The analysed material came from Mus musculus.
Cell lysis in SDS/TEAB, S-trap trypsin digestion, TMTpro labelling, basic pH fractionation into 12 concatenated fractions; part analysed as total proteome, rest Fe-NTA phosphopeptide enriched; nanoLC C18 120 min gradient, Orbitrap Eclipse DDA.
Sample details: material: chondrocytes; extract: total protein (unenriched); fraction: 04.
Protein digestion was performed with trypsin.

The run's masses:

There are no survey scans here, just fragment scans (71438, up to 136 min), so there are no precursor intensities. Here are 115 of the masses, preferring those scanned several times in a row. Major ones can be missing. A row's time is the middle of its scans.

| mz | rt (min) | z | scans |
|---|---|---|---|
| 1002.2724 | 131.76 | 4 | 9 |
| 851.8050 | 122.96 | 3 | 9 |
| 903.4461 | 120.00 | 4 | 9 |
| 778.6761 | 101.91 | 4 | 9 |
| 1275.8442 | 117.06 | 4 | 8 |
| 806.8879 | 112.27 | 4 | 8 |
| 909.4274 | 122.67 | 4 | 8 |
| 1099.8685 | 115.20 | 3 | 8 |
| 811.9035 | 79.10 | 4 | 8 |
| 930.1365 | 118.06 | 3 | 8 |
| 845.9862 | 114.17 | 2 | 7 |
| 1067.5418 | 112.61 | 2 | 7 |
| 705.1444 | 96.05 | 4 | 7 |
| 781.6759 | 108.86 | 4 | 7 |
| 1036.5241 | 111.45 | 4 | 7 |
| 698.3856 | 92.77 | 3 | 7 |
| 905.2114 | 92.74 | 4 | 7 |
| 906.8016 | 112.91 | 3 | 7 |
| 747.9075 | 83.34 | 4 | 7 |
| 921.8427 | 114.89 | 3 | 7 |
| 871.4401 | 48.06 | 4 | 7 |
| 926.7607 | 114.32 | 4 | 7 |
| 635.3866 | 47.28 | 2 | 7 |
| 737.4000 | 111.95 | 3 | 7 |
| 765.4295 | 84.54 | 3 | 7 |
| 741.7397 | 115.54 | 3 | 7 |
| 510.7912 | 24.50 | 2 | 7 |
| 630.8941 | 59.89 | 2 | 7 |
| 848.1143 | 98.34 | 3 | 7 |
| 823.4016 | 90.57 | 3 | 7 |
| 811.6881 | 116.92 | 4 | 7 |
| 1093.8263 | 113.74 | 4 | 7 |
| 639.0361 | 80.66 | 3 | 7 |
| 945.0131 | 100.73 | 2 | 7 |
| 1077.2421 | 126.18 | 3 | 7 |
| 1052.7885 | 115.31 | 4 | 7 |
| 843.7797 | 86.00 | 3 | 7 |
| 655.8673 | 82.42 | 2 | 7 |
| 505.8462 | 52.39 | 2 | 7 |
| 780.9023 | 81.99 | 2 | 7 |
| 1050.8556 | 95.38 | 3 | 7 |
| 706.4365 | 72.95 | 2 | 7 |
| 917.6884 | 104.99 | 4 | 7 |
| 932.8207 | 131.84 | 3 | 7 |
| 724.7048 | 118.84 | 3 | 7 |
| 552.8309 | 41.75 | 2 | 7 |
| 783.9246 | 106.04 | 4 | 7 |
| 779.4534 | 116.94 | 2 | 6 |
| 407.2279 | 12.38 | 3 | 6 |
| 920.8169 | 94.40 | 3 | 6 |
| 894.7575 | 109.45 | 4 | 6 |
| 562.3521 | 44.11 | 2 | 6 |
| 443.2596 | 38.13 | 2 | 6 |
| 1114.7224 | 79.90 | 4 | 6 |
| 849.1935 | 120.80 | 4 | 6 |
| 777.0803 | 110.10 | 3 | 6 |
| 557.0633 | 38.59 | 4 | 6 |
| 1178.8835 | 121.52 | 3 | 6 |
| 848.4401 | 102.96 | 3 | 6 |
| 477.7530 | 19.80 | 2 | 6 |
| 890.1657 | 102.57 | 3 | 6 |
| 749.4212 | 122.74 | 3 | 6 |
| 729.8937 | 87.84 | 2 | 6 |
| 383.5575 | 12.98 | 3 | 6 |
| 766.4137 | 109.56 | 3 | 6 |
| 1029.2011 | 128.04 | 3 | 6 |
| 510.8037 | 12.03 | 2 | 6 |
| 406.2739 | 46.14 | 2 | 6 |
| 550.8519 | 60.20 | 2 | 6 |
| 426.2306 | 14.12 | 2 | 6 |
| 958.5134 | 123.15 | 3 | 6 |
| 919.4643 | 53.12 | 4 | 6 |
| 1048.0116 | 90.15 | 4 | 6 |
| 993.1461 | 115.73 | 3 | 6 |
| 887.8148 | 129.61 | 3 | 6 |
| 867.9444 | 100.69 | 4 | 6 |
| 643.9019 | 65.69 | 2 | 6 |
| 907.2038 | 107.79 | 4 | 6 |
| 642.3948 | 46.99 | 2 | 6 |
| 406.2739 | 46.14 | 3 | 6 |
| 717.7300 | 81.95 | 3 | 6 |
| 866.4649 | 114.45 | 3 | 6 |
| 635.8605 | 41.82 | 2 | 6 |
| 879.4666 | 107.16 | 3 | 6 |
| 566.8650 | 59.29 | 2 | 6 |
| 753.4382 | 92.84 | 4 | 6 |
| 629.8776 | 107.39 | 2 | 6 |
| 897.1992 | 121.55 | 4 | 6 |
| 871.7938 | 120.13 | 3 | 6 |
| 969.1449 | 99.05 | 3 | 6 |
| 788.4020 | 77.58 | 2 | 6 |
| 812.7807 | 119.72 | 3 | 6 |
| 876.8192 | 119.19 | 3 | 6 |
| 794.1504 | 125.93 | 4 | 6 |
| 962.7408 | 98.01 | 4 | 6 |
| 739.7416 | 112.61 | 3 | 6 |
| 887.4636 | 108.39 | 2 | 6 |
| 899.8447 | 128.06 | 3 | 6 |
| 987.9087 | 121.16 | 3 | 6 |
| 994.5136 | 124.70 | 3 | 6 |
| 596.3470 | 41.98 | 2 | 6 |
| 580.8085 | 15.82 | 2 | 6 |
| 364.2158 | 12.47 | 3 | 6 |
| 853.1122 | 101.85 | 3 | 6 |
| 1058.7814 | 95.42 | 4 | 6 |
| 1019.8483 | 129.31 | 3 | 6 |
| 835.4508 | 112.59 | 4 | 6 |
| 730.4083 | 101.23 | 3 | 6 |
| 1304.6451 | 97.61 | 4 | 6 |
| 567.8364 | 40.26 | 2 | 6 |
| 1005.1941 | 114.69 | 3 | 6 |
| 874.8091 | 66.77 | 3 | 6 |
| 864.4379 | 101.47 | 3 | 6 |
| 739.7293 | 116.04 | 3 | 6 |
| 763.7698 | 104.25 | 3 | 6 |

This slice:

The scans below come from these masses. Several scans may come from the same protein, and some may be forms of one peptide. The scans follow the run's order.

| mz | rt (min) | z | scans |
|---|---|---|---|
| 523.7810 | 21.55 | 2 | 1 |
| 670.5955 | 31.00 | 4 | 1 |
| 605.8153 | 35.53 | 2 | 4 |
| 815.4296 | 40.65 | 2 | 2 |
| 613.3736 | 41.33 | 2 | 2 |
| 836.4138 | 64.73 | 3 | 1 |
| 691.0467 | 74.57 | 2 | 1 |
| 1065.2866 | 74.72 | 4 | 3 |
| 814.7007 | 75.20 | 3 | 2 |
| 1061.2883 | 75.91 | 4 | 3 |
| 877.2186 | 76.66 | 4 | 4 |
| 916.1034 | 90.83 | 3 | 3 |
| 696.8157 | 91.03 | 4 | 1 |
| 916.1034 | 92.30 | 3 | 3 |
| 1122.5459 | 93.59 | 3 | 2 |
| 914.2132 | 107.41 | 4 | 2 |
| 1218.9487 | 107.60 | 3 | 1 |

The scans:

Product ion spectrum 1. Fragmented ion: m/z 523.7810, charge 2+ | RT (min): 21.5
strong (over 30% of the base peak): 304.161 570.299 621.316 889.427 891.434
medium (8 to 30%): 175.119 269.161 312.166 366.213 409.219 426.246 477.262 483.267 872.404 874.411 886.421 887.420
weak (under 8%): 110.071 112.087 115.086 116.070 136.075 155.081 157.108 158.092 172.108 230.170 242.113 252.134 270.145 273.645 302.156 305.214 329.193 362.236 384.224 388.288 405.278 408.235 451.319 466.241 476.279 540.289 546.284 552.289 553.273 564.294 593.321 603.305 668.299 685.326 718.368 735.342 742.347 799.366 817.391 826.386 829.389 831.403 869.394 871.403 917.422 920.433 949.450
Peptide call: [TMTpro]-GDSGPPGR [99%]
Marked peaks: 175.119 is y1 | 329.193 is y3 | 426.246 is y4 | 483.267 is y5 | 570.299 is y6 | 685.326 is y7 | 362.236 is b1 | 477.262 is b2 | 564.294 is b3 | 621.316 is b4 | 718.368 is b5 | 157.108 is y1-H2O | 158.092 is y1-NH3 | 312.166 is y3-NH3 | 408.235 is y4-H2O | 409.219 is y4-NH3 | 466.241 is y5-NH3 | 552.289 is y6-H2O | 553.273 is y6-NH3 | 668.299 is y7-NH3 | 546.284 is b3-H2O | 603.305 is b4-H2O | 593.321 is a4 | 155.081 is internal GP | 242.113 is internal SGP | 252.134 is internal GPP | 112.087 is Imm-R-NH3 | 305.214 is whole tag

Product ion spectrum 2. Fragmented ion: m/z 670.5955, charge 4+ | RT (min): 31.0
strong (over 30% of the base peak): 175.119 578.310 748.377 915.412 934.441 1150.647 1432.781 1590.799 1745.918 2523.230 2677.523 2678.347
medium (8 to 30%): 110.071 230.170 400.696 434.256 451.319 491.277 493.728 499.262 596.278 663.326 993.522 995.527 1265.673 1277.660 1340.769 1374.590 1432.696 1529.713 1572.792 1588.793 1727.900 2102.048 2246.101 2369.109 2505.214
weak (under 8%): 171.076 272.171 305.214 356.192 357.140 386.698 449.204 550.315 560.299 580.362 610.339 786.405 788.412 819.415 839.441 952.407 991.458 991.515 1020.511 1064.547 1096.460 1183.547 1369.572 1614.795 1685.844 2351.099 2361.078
Peptide call: unknown

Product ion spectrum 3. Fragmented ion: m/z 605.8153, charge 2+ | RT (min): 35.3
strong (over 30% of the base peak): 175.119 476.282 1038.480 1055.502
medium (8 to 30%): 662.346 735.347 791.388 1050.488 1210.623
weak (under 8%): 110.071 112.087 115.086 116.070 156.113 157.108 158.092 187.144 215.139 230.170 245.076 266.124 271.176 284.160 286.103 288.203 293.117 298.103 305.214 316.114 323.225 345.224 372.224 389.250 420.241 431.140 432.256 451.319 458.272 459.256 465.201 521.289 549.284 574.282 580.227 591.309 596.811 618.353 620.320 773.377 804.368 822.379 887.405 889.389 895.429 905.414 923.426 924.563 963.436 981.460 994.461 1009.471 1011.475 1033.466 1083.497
Peptide call: [TMTpro]-DEADSTLR [99%]
Marked peaks: 175.119 is y1 | 288.203 is y2 | 389.250 is y3 | 476.282 is y4 | 591.309 is y5 | 662.346 is y6 | 791.388 is y7 | 420.241 is b1 | 549.284 is b2 | 620.320 is b3 | 735.347 is b4 | 822.379 is b5 | 923.426 is b6 | 157.108 is y1-H2O | 158.092 is y1-NH3 | 271.176 is y2-NH3 | 372.224 is y3-NH3 | 458.272 is y4-H2O | 459.256 is y4-NH3 | 574.282 is y5-NH3 | 773.377 is y7-H2O | 804.368 is b5-H2O | 905.414 is b6-H2O | 521.289 is a2 | 895.429 is a6 | 596.811 is p-H2O^2 | 1210.623 is p | 187.144 is internal TL-CO | 215.139 is internal TL | 298.103 is internal EAD-H2O | 316.114 is internal EAD | 112.087 is Imm-R-NH3 | 305.214 is whole tag

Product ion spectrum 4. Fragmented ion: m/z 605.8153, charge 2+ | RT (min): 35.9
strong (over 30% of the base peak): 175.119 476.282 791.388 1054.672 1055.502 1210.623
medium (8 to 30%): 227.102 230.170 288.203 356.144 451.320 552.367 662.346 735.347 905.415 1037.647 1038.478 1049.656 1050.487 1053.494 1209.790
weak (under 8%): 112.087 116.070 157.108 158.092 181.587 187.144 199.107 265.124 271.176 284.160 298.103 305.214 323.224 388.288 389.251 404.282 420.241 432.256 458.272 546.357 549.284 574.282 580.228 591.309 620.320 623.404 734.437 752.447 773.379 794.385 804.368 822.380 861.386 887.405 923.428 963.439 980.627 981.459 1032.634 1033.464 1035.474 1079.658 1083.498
Same precursor as scan 3. Shared peaks include scan 3's b6, y1, y2, y3, y4, y5, y6 and y7.
Peptide call: [TMTpro]-DEADSTLR [99%]
Marked peaks: 175.119 is y1 | 288.203 is y2 | 389.251 is y3 | 476.282 is y4 | 591.309 is y5 | 662.346 is y6 | 791.388 is y7 | 420.241 is b1 | 549.284 is b2 | 620.320 is b3 | 735.347 is b4 | 822.380 is b5 | 923.428 is b6 | 157.108 is y1-H2O | 158.092 is y1-NH3 | 271.176 is y2-NH3 | 458.272 is y4-H2O | 574.282 is y5-NH3 | 773.379 is y7-H2O | 804.368 is b5-H2O | 905.415 is b6-H2O | 794.385 is a5 | 1210.623 is p | 112.087 is Imm-R-NH3 | 305.214 is whole tag

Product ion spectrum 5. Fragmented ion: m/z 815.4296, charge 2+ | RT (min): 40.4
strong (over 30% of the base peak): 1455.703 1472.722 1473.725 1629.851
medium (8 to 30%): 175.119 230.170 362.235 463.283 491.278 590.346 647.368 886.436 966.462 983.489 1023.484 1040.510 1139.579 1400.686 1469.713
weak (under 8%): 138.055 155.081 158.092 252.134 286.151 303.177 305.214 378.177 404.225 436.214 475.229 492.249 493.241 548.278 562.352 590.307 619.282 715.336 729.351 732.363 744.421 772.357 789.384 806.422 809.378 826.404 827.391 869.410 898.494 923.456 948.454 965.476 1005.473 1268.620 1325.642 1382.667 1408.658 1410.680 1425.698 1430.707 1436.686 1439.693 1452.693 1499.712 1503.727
Peptide call: [TMTpro]-GEVGPPGPSGSTGAR [99%]
Marked peaks: 175.119 is y1 | 303.177 is y3 | 404.225 is y4 | 548.278 is y6 | 732.363 is y8 | 789.384 is y9 | 886.436 is y10 | 983.489 is y11 | 492.249 is y11^2 | 1040.510 is y12 | 1268.620 is y14 | 362.235 is b1 | 491.278 is b2 | 590.346 is b3 | 647.368 is b4 | 744.421 is b5 | 898.494 is b7 | 158.092 is y1-NH3 | 286.151 is y3-NH3 | 715.336 is y8-NH3 | 772.357 is y9-NH3 | 869.410 is y10-NH3 | 965.476 is y11-H2O | 966.462 is y11-NH3 | 1023.484 is y12-NH3 | 463.283 is a2 | 562.352 is a3 | 806.422 is p-H2O^2 | 1629.851 is p | 155.081 is internal GP | 252.134 is internal GPP | 493.241 is internal PPGPSG | 305.214 is whole tag

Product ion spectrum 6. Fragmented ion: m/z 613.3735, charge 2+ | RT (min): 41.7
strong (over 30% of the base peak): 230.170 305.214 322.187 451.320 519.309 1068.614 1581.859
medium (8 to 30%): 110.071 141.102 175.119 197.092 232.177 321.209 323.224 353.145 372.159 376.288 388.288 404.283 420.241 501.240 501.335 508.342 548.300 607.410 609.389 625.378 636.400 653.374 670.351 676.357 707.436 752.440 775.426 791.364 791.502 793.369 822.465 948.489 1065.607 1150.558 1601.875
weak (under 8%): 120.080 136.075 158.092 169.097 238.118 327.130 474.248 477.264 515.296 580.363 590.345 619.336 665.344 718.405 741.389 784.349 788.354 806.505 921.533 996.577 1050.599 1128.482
Peptide call: [TMTpro]-DGAAGVK[TMTpro] [90%]
Marked peaks: 451.320 is y1 | 607.410 is y3 | 806.505 is y6 | 420.241 is b1 | 477.264 is b2 | 548.300 is b3 | 619.336 is b4 | 676.357 is b5 | 775.426 is b6 | 305.214 is whole tag

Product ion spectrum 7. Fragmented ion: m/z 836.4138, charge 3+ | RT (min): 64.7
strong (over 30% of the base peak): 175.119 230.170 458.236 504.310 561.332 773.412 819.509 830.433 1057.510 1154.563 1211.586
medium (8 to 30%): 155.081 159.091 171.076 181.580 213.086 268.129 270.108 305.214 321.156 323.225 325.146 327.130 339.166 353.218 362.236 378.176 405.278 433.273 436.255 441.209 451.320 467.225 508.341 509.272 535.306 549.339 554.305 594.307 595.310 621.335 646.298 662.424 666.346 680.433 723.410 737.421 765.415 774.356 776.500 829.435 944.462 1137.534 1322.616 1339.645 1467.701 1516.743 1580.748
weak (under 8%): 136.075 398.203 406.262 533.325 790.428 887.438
Peptide call: [TMTpro]-GAAGPDGPP[Oxidation]GAQGPP[Oxidation]GLQGMPGER [90%]
Marked peaks: 175.119 is y1 | 458.236 is y4 | 646.298 is y6 | 774.356 is y7 | 887.438 is y8 | 944.462 is y9 | 1057.510 is y10 | 1154.563 is y11 | 1211.586 is y12 | 1339.645 is y13 | 1467.701 is y15 | 1580.748 is y16 | 362.236 is b1 | 433.273 is b2 | 504.310 is b3 | 561.332 is b4 | 773.412 is b6 | 830.433 is b7 | 441.209 is y4-NH3 | 1137.534 is y11-NH3 | 1322.616 is y13-NH3 | 405.278 is a2 | 155.081 is internal GP | 171.076 is internal P[Oxidation]G | 213.086 is internal PD | 268.129 is internal GPP[Oxidation] | 270.108 is internal GPD | 327.130 is internal GPDG | 339.166 is internal PP[Oxidation]GA | 467.225 is internal PP[Oxidation]GAQ | 509.272 is internal PP[Oxidation]GLQ | 305.214 is whole tag

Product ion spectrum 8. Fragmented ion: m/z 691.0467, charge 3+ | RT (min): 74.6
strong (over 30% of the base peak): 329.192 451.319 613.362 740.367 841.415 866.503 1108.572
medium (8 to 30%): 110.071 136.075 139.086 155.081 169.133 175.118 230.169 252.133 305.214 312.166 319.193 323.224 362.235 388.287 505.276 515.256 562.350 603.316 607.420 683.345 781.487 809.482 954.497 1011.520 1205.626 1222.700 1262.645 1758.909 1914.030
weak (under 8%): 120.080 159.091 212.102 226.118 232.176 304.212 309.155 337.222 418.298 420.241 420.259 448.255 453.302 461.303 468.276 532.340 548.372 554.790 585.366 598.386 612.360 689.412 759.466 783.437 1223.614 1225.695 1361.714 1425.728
Peptide call: [TMTpro]-GPPGPVGPPGLTGPAGEPGR [99%]
Marked peaks: 175.118 is y1 | 329.192 is y3 | 515.256 is y5 | 683.345 is y7 | 740.367 is y8 | 841.415 is y9 | 954.497 is y10 | 1011.520 is y11 | 1108.572 is y12 | 554.790 is y12^2 | 1205.626 is y13 | 603.316 is y13^2 | 1262.645 is y14 | 1361.714 is y15 | 362.235 is b1 | 613.362 is b4 | 809.482 is b6 | 866.503 is b7 | 312.166 is y3-NH3 | 585.366 is a4 | 781.487 is a6 | 155.081 is internal PG | 226.118 is internal GPA | 252.133 is internal PPG | 309.155 is internal GPPG | 448.255 is internal PPGPV | 505.276 is internal PPGPVG | 305.214 is whole tag

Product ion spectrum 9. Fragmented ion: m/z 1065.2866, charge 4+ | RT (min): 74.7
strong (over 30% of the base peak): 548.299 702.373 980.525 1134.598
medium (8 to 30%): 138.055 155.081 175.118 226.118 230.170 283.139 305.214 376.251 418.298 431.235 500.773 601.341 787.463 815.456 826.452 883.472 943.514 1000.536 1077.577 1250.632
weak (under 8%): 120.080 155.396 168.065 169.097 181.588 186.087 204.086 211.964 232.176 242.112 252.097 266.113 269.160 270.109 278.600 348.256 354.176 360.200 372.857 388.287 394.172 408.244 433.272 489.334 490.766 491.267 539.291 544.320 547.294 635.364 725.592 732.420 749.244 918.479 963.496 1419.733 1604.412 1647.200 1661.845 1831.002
Peptide call: [TMTpro]-AGDPGLQGPAGAP[Oxidation]GEK[TMTpro]GEPGDDGPSGLDGPPGPQGLAGQR [20%]; [TMTpro]-AGDPGLQGPAGAPGEK[TMTpro]GEP[Oxidation]GDDGPSGLDGPPGPQGLAGQR [20%]; another sequence or form [60%]
Positional isomers that this scan does not fully resolve.
Marked peaks for the first candidate: 175.118 is y1 | 360.200 is y3 | 431.235 is y4 | 544.320 is y5 | 601.341 is y6 | 826.452 is y8 | 883.472 is y9 | 980.525 is y10 | 490.766 is y10^2 | 1077.577 is y11 | 539.291 is y11^2 | 1134.598 is y12 | 1419.733 is y15 | 376.251 is b1 | 433.272 is b2 | 548.299 is b3 | 702.373 is b5 | 815.456 is b6 | 943.514 is b7 | 1000.536 is b8 | 963.496 is y10-NH3 | 348.256 is a1 | 787.463 is a6 | 155.081 is internal PG | 169.097 is internal PA | 186.087 is internal QG | 226.118 is internal PQ | 242.112 is internal GAP[Oxidation] | 270.109 is internal GDP | 283.139 is internal QGP | 354.176 is internal QGPA | 732.420 is internal P[Oxidation]GEK[TMTpro] | 918.479 is internal P[Oxidation]GEK[TMTpro]GE | 305.214 is whole tag

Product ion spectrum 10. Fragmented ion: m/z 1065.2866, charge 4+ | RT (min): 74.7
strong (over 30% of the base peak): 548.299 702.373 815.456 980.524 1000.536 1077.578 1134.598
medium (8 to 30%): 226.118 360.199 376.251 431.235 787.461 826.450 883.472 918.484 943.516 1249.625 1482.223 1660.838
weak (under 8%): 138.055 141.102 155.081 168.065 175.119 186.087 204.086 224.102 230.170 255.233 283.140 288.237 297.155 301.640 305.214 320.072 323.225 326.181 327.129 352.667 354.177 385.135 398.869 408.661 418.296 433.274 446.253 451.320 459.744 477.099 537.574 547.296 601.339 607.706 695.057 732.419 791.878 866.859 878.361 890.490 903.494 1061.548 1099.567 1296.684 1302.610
Peptide call: [TMTpro]-AGDPGLQGPAGAPGEK[TMTpro]GEP[Oxidation]GDDGPSGLDGPPGPQGLAGQR [35%]; [TMTpro]-AGDPGLQGPAGAP[Oxidation]GEK[TMTpro]GEPGDDGPSGLDGPPGPQGLAGQR [35%]; another sequence or form [30%]
Positional isomers that this scan does not fully resolve.
Marked peaks for the first candidate: 175.119 is y1 | 360.199 is y3 | 431.235 is y4 | 601.339 is y6 | 826.450 is y8 | 883.472 is y9 | 980.524 is y10 | 1077.578 is y11 | 1134.598 is y12 | 1249.625 is y13 | 1660.838 is y18 | 376.251 is b1 | 433.274 is b2 | 548.299 is b3 | 702.373 is b5 | 815.456 is b6 | 943.516 is b7 | 1000.536 is b8 | 1296.684 is b12 | 787.461 is a6 | 155.081 is internal PG | 186.087 is internal QG | 226.118 is internal PQ | 283.140 is internal QGP | 297.155 is internal PAGA | 327.129 is internal GDPG | 354.177 is internal QGPA | 385.135 is internal DDGP | 732.419 is internal K[TMTpro]GEP[Oxidation] | 305.214 is whole tag

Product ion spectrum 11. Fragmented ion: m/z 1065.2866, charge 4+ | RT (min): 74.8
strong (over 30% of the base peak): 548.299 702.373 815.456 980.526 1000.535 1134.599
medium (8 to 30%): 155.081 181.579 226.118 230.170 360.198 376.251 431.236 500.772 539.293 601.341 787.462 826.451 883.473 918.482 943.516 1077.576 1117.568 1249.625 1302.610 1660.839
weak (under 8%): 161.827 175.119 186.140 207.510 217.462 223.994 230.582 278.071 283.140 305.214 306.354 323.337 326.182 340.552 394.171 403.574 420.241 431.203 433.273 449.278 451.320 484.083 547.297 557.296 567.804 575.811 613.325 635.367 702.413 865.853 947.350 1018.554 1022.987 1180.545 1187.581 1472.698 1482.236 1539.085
Peptide call: [TMTpro]-AGDPGLQGPAGAP[Oxidation]GEK[TMTpro]GEPGDDGPSGLDGPPGPQGLAGQR [30%]; [TMTpro]-AGDPGLQGPAGAPGEK[TMTpro]GEP[Oxidation]GDDGPSGLDGPPGPQGLAGQR [5%]; another sequence or form [65%]
Positional isomers that this scan does not fully resolve.
Marked peaks for the first candidate: 175.119 is y1 | 360.198 is y3 | 431.236 is y4 | 601.341 is y6 | 826.451 is y8 | 883.473 is y9 | 980.526 is y10 | 1077.576 is y11 | 539.293 is y11^2 | 1134.599 is y12 | 567.804 is y12^2 | 1249.625 is y13 | 1660.839 is y18 | 1022.987 is y22^2 | 376.251 is b1 | 433.273 is b2 | 548.299 is b3 | 702.373 is b5 | 815.456 is b6 | 943.516 is b7 | 1000.535 is b8 | 1117.568 is y12-NH3 | 787.462 is a6 | 155.081 is internal PG | 226.118 is internal PQ | 283.140 is internal QGP | 918.482 is internal P[Oxidation]GEK[TMTpro]GE | 305.214 is whole tag

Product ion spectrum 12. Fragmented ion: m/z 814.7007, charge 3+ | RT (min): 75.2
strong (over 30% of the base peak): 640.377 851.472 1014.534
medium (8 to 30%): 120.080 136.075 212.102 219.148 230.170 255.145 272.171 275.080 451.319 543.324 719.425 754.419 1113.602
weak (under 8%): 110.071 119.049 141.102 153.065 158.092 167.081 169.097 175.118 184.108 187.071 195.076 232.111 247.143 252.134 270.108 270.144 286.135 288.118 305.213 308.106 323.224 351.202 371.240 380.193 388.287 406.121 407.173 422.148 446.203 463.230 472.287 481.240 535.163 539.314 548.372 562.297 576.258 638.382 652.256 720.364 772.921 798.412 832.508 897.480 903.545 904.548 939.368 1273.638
Peptide call: VFC[Carbamidomethyl]NMETGETC[Carbamidomethyl]VYPNPATVPR [99%]
Marked peaks: 175.118 is y1 | 272.171 is y2 | 371.240 is y3 | 472.287 is y4 | 543.324 is y5 | 640.377 is y6 | 754.419 is y7 | 851.472 is y8 | 1014.534 is y9 | 1113.602 is y10 | 1273.638 is y11 | 247.143 is b2 | 407.173 is b3 | 652.256 is b5 | 939.368 is b8 | 158.092 is y1-NH3 | 255.145 is y2-NH3 | 219.148 is a2 | 141.102 is internal PA-CO | 169.097 is internal PA | 184.108 is internal PN-CO | 187.071 is internal GE | 212.102 is internal PN | 252.134 is internal PAT-H2O | 270.108 is internal ETG-H2O | 270.144 is internal PAT | 275.080 is internal C[Carbamidomethyl]N | 288.118 is internal ETG | 308.106 is internal FC[Carbamidomethyl] | 380.193 is internal PNPA | 406.121 is internal C[Carbamidomethyl]NM | 422.148 is internal FC[Carbamidomethyl]N | 481.240 is internal PNPAT | 535.163 is internal C[Carbamidomethyl]NME | 120.080 is Imm-F | 136.075 is Imm-Y

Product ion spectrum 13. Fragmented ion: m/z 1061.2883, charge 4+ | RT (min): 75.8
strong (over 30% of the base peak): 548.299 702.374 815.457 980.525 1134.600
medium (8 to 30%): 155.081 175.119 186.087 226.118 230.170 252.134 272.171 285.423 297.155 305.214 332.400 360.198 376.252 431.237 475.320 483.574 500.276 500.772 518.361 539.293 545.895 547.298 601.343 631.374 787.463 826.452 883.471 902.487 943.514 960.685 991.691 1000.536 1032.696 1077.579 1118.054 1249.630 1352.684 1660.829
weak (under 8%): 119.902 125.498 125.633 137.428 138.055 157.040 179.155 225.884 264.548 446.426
Peptide call: [TMTpro]-AGDPGLQGPAGAPGEK[TMTpro]GEPGDDGPSGLDGPPGPQGLAGQR [90%]
Marked peaks: 175.119 is y1 | 360.198 is y3 | 431.237 is y4 | 601.343 is y6 | 826.452 is y8 | 883.471 is y9 | 980.525 is y10 | 1077.579 is y11 | 539.293 is y11^2 | 1134.600 is y12 | 1249.630 is y13 | 1660.829 is y18 | 376.252 is b1 | 548.299 is b3 | 702.374 is b5 | 815.457 is b6 | 943.514 is b7 | 1000.536 is b8 | 787.463 is a6 | 155.081 is internal PG | 186.087 is internal QG | 226.118 is internal PQ | 252.134 is internal GPP | 297.155 is internal PAGA | 902.487 is internal PGEK[TMTpro]GE | 305.214 is whole tag

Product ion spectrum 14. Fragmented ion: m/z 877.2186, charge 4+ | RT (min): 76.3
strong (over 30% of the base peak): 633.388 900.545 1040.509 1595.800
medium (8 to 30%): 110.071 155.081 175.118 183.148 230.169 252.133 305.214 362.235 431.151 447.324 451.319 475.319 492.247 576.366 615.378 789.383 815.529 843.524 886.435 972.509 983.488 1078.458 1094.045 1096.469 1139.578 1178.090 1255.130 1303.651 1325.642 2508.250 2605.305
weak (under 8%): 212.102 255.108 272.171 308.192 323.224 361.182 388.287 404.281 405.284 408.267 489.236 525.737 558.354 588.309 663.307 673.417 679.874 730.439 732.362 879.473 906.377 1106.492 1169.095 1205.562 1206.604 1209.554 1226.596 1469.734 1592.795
Against scan 5, the neutral mass is about 1876.00 Da heavier. Shared peaks include that scan's b1, y1, y8, y9, y10, y11, y11^2 and y12.
Peptide call: [TMTpro]-GLTGPIGPPGPAGAN[Deamidated]GEK[TMTpro]GEVGPPGPSGSTGAR [95%]
Marked peaks: 175.118 is y1 | 732.362 is y8 | 789.383 is y9 | 886.435 is y10 | 983.488 is y11 | 492.247 is y11^2 | 1040.509 is y12 | 1139.578 is y13 | 1325.642 is y15 | 879.473 is y16^2 | 972.509 is y18^2 | 1094.045 is y21^2 | 1178.090 is y23^2 | 1206.604 is y24^2 | 1255.130 is y25^2 | 1303.651 is y26^2 | 362.235 is b1 | 475.319 is b2 | 576.366 is b3 | 633.388 is b4 | 730.439 is b5 | 843.524 is b6 | 900.545 is b7 | 1169.095 is y23-H2O^2 | 558.354 is b3-H2O | 615.378 is b4-H2O | 447.324 is a2 | 815.529 is a6 | 155.081 is internal GP | 252.133 is internal GPP | 305.214 is whole tag

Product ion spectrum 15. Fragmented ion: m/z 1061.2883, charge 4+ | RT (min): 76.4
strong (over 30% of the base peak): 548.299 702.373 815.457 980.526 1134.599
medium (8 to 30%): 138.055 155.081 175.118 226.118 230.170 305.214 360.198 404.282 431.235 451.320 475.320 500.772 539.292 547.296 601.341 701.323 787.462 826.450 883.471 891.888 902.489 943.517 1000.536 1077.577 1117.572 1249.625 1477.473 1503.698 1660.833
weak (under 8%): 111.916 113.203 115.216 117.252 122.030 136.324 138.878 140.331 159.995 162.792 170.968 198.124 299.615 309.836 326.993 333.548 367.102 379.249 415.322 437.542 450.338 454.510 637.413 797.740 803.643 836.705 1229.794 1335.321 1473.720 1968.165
Same precursor as scan 13. Recurring here: scan 13's y8, y9, y10, y11, y11^2, y12, y13 and y18.
Peptide call: [TMTpro]-AGDPGLQGPAGAPGEK[TMTpro]GEPGDDGPSGLDGPPGPQGLAGQR [90%]
Marked peaks: 175.118 is y1 | 360.198 is y3 | 431.235 is y4 | 601.341 is y6 | 826.450 is y8 | 883.471 is y9 | 980.526 is y10 | 1077.577 is y11 | 539.292 is y11^2 | 1134.599 is y12 | 1249.625 is y13 | 1660.833 is y18 | 1473.720 is y28^2 | 548.299 is b3 | 702.373 is b5 | 815.457 is b6 | 943.517 is b7 | 1000.536 is b8 | 1117.572 is y12-NH3 | 787.462 is a6 | 155.081 is internal PG | 198.124 is internal PQ-CO | 226.118 is internal PQ | 902.489 is internal PGEK[TMTpro]GE | 305.214 is whole tag

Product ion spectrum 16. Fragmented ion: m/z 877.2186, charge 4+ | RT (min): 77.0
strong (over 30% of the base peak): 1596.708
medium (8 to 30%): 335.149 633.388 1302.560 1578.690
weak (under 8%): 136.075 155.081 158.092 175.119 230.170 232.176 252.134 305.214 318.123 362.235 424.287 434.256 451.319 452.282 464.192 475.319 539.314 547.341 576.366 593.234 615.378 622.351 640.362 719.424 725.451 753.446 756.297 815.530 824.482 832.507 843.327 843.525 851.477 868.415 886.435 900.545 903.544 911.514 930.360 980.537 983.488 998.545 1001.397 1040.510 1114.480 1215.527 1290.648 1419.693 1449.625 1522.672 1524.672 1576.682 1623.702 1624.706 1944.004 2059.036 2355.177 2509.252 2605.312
The same precursor as scan 14. Recurring here: that scan's b3, b4, b6, b7, y1, y10, y11 and y12.
Peptide call: [TMTpro]-GLTGPIGPPGPAGAN[Deamidated]GEK[TMTpro]GEVGPPGPSGSTGAR [85%]; another sequence or form [15%]
Marked peaks: 175.119 is y1 | 886.435 is y10 | 983.488 is y11 | 1040.510 is y12 | 1944.004 is y18 | 2059.036 is y19 | 2355.177 is y23 | 2509.252 is y25 | 362.235 is b1 | 475.319 is b2 | 576.366 is b3 | 633.388 is b4 | 843.525 is b6 | 900.545 is b7 | 158.092 is y1-NH3 | 615.378 is b4-H2O | 815.530 is a6 | 305.214 is whole tag

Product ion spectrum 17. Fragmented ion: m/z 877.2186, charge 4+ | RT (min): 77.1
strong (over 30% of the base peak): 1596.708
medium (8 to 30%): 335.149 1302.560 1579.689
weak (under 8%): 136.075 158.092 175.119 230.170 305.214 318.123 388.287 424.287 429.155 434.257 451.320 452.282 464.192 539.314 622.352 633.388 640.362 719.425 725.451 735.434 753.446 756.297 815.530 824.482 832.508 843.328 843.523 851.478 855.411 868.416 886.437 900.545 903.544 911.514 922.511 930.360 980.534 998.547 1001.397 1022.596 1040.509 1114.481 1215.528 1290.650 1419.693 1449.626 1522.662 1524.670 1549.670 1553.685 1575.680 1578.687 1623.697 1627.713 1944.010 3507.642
Same precursor as scan 14. Shared peaks include scan 14's b4, b6, b7, y1, y10 and y12.
Peptide call: [TMTpro]-GLTGPIGPPGPAGAN[Deamidated]GEK[TMTpro]GEVGPPGPSGSTGAR [60%]; another sequence or form [40%]
Marked peaks: 175.119 is y1 | 886.437 is y10 | 1040.509 is y12 | 1944.010 is y18 | 633.388 is b4 | 843.523 is b6 | 900.545 is b7 | 158.092 is y1-NH3 | 815.530 is a6 | 305.214 is whole tag

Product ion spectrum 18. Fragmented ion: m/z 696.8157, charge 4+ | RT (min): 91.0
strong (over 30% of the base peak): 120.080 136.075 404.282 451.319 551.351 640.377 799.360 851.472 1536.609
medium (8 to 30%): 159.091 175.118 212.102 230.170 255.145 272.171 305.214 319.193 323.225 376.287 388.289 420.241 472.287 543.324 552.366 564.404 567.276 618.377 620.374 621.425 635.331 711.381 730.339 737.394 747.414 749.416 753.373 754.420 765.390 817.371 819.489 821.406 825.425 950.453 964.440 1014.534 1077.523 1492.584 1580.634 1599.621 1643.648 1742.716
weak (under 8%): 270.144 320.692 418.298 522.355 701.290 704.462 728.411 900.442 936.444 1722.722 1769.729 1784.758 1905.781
Against scan 12, the neutral mass is about 342.15 Da heavier. Shared peaks include that scan's y1, y2, y4, y5, y6, y7, y8 and y9.
Peptide call: [TMTpro]-VFC[Carbamidomethyl]NMETGETC[Carbamidomethyl]VYPNPATVPR plus a calcium ion in place of two protons (+37.947 Da), site not determined [90%]
Marked peaks: 175.118 is y1 | 272.171 is y2 | 472.287 is y4 | 543.324 is y5 | 640.377 is y6 | 320.692 is y6^2 | 754.420 is y7 | 851.472 is y8 | 1014.534 is y9 | 404.282 is b1 | 551.351 is b2 | 711.381 is b3 | 825.425 is b4 | 255.145 is y2-NH3 | 737.394 is y7-NH3 | 376.287 is a1 | 270.144 is internal PAT | 120.080 is Imm-F | 136.075 is Imm-Y | 305.214 is whole tag

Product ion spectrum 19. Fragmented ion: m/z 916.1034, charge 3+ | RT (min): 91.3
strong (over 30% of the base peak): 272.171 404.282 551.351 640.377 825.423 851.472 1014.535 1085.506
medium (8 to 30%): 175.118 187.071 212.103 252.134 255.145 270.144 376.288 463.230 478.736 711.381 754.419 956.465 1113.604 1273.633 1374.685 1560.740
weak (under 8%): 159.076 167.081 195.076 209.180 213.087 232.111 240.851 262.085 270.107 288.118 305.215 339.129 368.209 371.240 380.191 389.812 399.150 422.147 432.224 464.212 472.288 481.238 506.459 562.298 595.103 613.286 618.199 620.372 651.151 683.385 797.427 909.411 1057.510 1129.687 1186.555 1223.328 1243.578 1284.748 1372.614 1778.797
Against scan 12, the neutral mass is about 304.21 Da heavier. Shared peaks include scan 12's y3, y4, y6, y7, y8, y9, y10 and y11. Shifted by that mass: scan 12's b2 to 551.351, b3 to 711.381, b5 to 956.465, b8 to 1243.578.
Peptide call: [TMTpro]-VFC[Carbamidomethyl]NMETGETC[Carbamidomethyl]VYPNPATVPR [99%]
Marked peaks: 175.118 is y1 | 272.171 is y2 | 371.240 is y3 | 472.288 is y4 | 640.377 is y6 | 754.419 is y7 | 851.472 is y8 | 1014.535 is y9 | 1113.604 is y10 | 1273.633 is y11 | 1374.685 is y12 | 1560.740 is y14 | 404.282 is b1 | 551.351 is b2 | 711.381 is b3 | 825.423 is b4 | 956.465 is b5 | 1085.506 is b6 | 1186.555 is b7 | 1243.578 is b8 | 1372.614 is b9 | 255.145 is y2-NH3 | 376.288 is a1 | 683.385 is a3 | 797.427 is a4 | 1057.510 is a6 | 159.076 is internal TG | 187.071 is internal GE | 212.103 is internal PN | 252.134 is internal PAT-H2O | 262.085 is internal TC[Carbamidomethyl] | 270.107 is internal ETG-H2O | 270.144 is internal PAT | 288.118 is internal ETG | 380.191 is internal PNPA | 422.147 is internal FC[Carbamidomethyl]N | 481.238 is internal PNPAT | 305.215 is whole tag

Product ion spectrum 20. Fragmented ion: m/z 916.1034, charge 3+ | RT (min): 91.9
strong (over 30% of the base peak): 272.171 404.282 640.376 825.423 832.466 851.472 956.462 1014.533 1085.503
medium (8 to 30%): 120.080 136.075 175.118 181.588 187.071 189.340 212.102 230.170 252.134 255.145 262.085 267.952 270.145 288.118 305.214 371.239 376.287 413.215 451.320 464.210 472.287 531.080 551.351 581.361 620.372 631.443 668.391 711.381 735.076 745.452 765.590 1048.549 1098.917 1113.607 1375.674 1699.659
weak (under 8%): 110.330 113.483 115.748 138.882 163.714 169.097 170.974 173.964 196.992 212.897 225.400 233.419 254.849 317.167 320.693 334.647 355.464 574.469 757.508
The same precursor as scan 19. The peaks in common include scan 19's y1, y2, y3, y4, y6, y8, y9 and y10.
Peptide call: [TMTpro]-VFC[Carbamidomethyl]NMETGETC[Carbamidomethyl]VYPNPATVPR [99%]
Marked peaks: 175.118 is y1 | 272.171 is y2 | 371.239 is y3 | 472.287 is y4 | 640.376 is y6 | 320.693 is y6^2 | 851.472 is y8 | 1014.533 is y9 | 1113.607 is y10 | 404.282 is b1 | 551.351 is b2 | 711.381 is b3 | 825.423 is b4 | 956.462 is b5 | 1085.503 is b6 | 255.145 is y2-NH3 | 376.287 is a1 | 169.097 is internal PA | 187.071 is internal GE | 212.102 is internal PN | 252.134 is internal PAT-H2O | 262.085 is internal TC[Carbamidomethyl] | 270.145 is internal PAT | 288.118 is internal ETG | 120.080 is Imm-F | 136.075 is Imm-Y | 305.214 is whole tag

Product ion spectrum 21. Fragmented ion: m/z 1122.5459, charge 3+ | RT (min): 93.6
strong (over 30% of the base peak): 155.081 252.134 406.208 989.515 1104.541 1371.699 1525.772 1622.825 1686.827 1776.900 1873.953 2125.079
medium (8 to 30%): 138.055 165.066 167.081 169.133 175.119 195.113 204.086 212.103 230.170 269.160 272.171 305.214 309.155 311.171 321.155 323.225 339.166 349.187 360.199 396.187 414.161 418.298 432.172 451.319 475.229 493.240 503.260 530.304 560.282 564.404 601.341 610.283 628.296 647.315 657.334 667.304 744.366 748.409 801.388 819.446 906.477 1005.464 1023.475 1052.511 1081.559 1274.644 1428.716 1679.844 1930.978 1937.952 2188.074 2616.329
Peptide call: SGETGPVGPPGSPGPPGPPGPP[Oxidation]GPGIDMSAFAGLGQR [30%]; SGETGPVGPPGSPGPPGPPGPPGP[Oxidation]GIDMSAFAGLGQR [30%]; SGETGPVGPPGSPGPPGPPGPPGPGIDM[Oxidation]SAFAGLGQR [20%]; another sequence or form [20%]
Positional isomers that this scan does not fully resolve.
Marked peaks for the first candidate: 175.119 is y1 | 360.199 is y3 | 530.304 is y5 | 601.341 is y6 | 748.409 is y7 | 819.446 is y8 | 906.477 is y9 | 1686.827 is y17 | 1937.952 is y20 | 432.172 is b5 | 628.296 is b7 | 1023.475 is b12 | 414.161 is b5-H2O | 610.283 is b7-H2O | 667.304 is b8-H2O | 1005.464 is b12-H2O | 212.103 is internal GPG | 252.134 is internal GPP | 309.155 is internal GPPG | 311.171 is internal GPVG | 339.166 is internal PPGS | 349.187 is internal PGPP | 396.187 is internal PGSPG | 406.208 is internal PGPPG | 493.240 is internal PPGSPG | 503.260 is internal PGPPGP

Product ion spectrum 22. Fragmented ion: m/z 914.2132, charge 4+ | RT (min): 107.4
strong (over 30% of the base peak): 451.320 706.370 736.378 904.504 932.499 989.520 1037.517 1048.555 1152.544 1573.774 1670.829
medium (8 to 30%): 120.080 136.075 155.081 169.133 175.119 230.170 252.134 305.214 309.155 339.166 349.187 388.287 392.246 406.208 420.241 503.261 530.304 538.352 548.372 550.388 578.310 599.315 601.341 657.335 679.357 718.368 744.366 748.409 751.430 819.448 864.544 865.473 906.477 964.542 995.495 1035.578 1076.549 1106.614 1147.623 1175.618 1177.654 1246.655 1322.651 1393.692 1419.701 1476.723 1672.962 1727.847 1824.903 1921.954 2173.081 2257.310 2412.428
Peptide call: [TMTpro]-SGETGPVGPPGSPGPPGPPGPPGPGIDMSAFAGLGQR [99%]
Marked peaks: 175.119 is y1 | 530.304 is y5 | 601.341 is y6 | 748.409 is y7 | 819.448 is y8 | 906.477 is y9 | 1037.517 is y10 | 1152.544 is y11 | 1322.651 is y13 | 1419.701 is y14 | 1476.723 is y15 | 1573.774 is y16 | 1670.829 is y17 | 1727.847 is y18 | 1824.903 is y19 | 1921.954 is y20 | 2173.081 is y23 | 392.246 is b1 | 578.310 is b3 | 679.357 is b4 | 736.378 is b5 | 932.499 is b7 | 989.520 is b8 | 718.368 is b5-H2O | 904.504 is a7 | 155.081 is internal GP | 252.134 is internal GPP | 309.155 is internal GPPG | 339.166 is internal PPGS | 349.187 is internal PGPP | 406.208 is internal PGPPG | 503.261 is internal PGPPGP | 120.080 is Imm-F | 305.214 is whole tag

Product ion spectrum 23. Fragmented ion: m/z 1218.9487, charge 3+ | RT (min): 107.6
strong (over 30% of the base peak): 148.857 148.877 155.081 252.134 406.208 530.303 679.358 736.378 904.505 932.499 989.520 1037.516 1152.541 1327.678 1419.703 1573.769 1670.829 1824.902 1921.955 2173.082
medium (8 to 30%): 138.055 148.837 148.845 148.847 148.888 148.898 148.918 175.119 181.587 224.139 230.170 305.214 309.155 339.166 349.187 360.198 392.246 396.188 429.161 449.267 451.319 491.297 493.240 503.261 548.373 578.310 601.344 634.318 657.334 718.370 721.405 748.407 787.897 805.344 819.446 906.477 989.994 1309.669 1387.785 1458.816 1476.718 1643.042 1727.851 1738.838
Peptide call: [TMTpro]-SGETGPVGPPGSPGPPGPPGPPGPGIDMSAFAGLGQR isolated at M+1 [99%]
Marked peaks: 175.119 is y1 | 360.198 is y3 | 530.303 is y5 | 601.344 is y6 | 748.407 is y7 | 819.446 is y8 | 906.477 is y9 | 1037.516 is y10 | 1152.541 is y11 | 1419.703 is y14 | 1476.718 is y15 | 1573.769 is y16 | 1670.829 is y17 | 1727.851 is y18 | 1824.902 is y19 | 1921.955 is y20 | 989.994 is y21^2 | 2173.082 is y23 | 392.246 is b1 | 449.267 is b2 | 578.310 is b3 | 679.358 is b4 | 736.378 is b5 | 932.499 is b7 | 989.520 is b8 | 1327.678 is b12 | 718.370 is b5-H2O | 1309.669 is b12-H2O | 904.505 is a7 | 155.081 is internal GP | 252.134 is internal GPP | 309.155 is internal GPPG | 339.166 is internal PPGS | 349.187 is internal PGPP | 396.188 is internal PGSPG | 406.208 is internal PGPPG | 493.240 is internal PPGSPG | 503.261 is internal PGPPGP | 305.214 is whole tag

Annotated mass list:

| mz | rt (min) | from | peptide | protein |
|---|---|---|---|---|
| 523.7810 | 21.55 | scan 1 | [TMTpro]-GDSGPPGR | Col2a1 |
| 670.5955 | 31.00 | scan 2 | not assigned | - |
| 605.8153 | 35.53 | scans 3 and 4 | [TMTpro]-DEADSTLR | Col2a1 |
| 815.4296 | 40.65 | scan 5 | [TMTpro]-GEVGPPGPSGSTGAR | Col2a1 |
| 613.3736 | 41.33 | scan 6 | [TMTpro]-DGAAGVK[TMTpro] | Col2a1 |
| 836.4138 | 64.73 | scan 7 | [TMTpro]-GAAGPDGPP[Oxidation]GAQGPP[Oxidation]GLQGMPGER | Col2a1 |
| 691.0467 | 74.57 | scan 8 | [TMTpro]-GPPGPVGPPGLTGPAGEPGR | Col2a1 |
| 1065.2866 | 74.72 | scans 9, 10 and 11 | [TMTpro]-AGDPGLQGPAGAPGEK[TMTpro]GEP[Oxidation]GDDGPSGLDGPPGPQGLAGQR (only a guess) | Col2a1, if the peptide is right |
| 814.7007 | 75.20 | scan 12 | VFC[Carbamidomethyl]NMETGETC[Carbamidomethyl]VYPNPATVPR | Col2a1 |
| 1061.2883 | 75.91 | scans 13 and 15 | [TMTpro]-AGDPGLQGPAGAPGEK[TMTpro]GEPGDDGPSGLDGPPGPQGLAGQR | Col2a1 |
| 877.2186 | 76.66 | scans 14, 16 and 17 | [TMTpro]-GLTGPIGPPGPAGAN[Deamidated]GEK[TMTpro]GEVGPPGPSGSTGAR | Col2a1 |
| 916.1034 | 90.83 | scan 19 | [TMTpro]-VFC[Carbamidomethyl]NMETGETC[Carbamidomethyl]VYPNPATVPR | Col2a1 |
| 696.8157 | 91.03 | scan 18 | [TMTpro]-VFC[Carbamidomethyl]NMETGETC[Carbamidomethyl]VYPNPATVPR, carrying a calcium ion in place of two protons (+37.947 Da) at an undetermined site | Col2a1 |
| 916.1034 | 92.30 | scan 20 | [TMTpro]-VFC[Carbamidomethyl]NMETGETC[Carbamidomethyl]VYPNPATVPR | Col2a1 |
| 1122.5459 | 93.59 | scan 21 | SGETGPVGPPGSPGPPGPPGPP[Oxidation]GPGIDMSAFAGLGQR (only a guess) | Col2a1, if the peptide is right |
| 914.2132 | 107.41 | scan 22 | [TMTpro]-SGETGPVGPPGSPGPPGPPGPPGPGIDMSAFAGLGQR | Col2a1 |
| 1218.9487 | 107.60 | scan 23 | [TMTpro]-SGETGPVGPPGSPGPPGPPGPPGPGIDMSAFAGLGQR isolated at M+1 | Col2a1 |

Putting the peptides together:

- Scans 1, 3, 4, 5, 6, 7, 8, 12, 13, 14, 15, 16, 18, 19, 20, 22 and 23: 10 peptides of Collagen alpha-1(II) chain (Col2a1, P28481). These scans cover residues 732-755, 786-818, 933-980, 1017-1036, 1049-1055, 1193-1229, 1242-1249 and 1313-1333 of its 1487 residues. Scans 9, 10, 11, 17 and 21 may belong here too.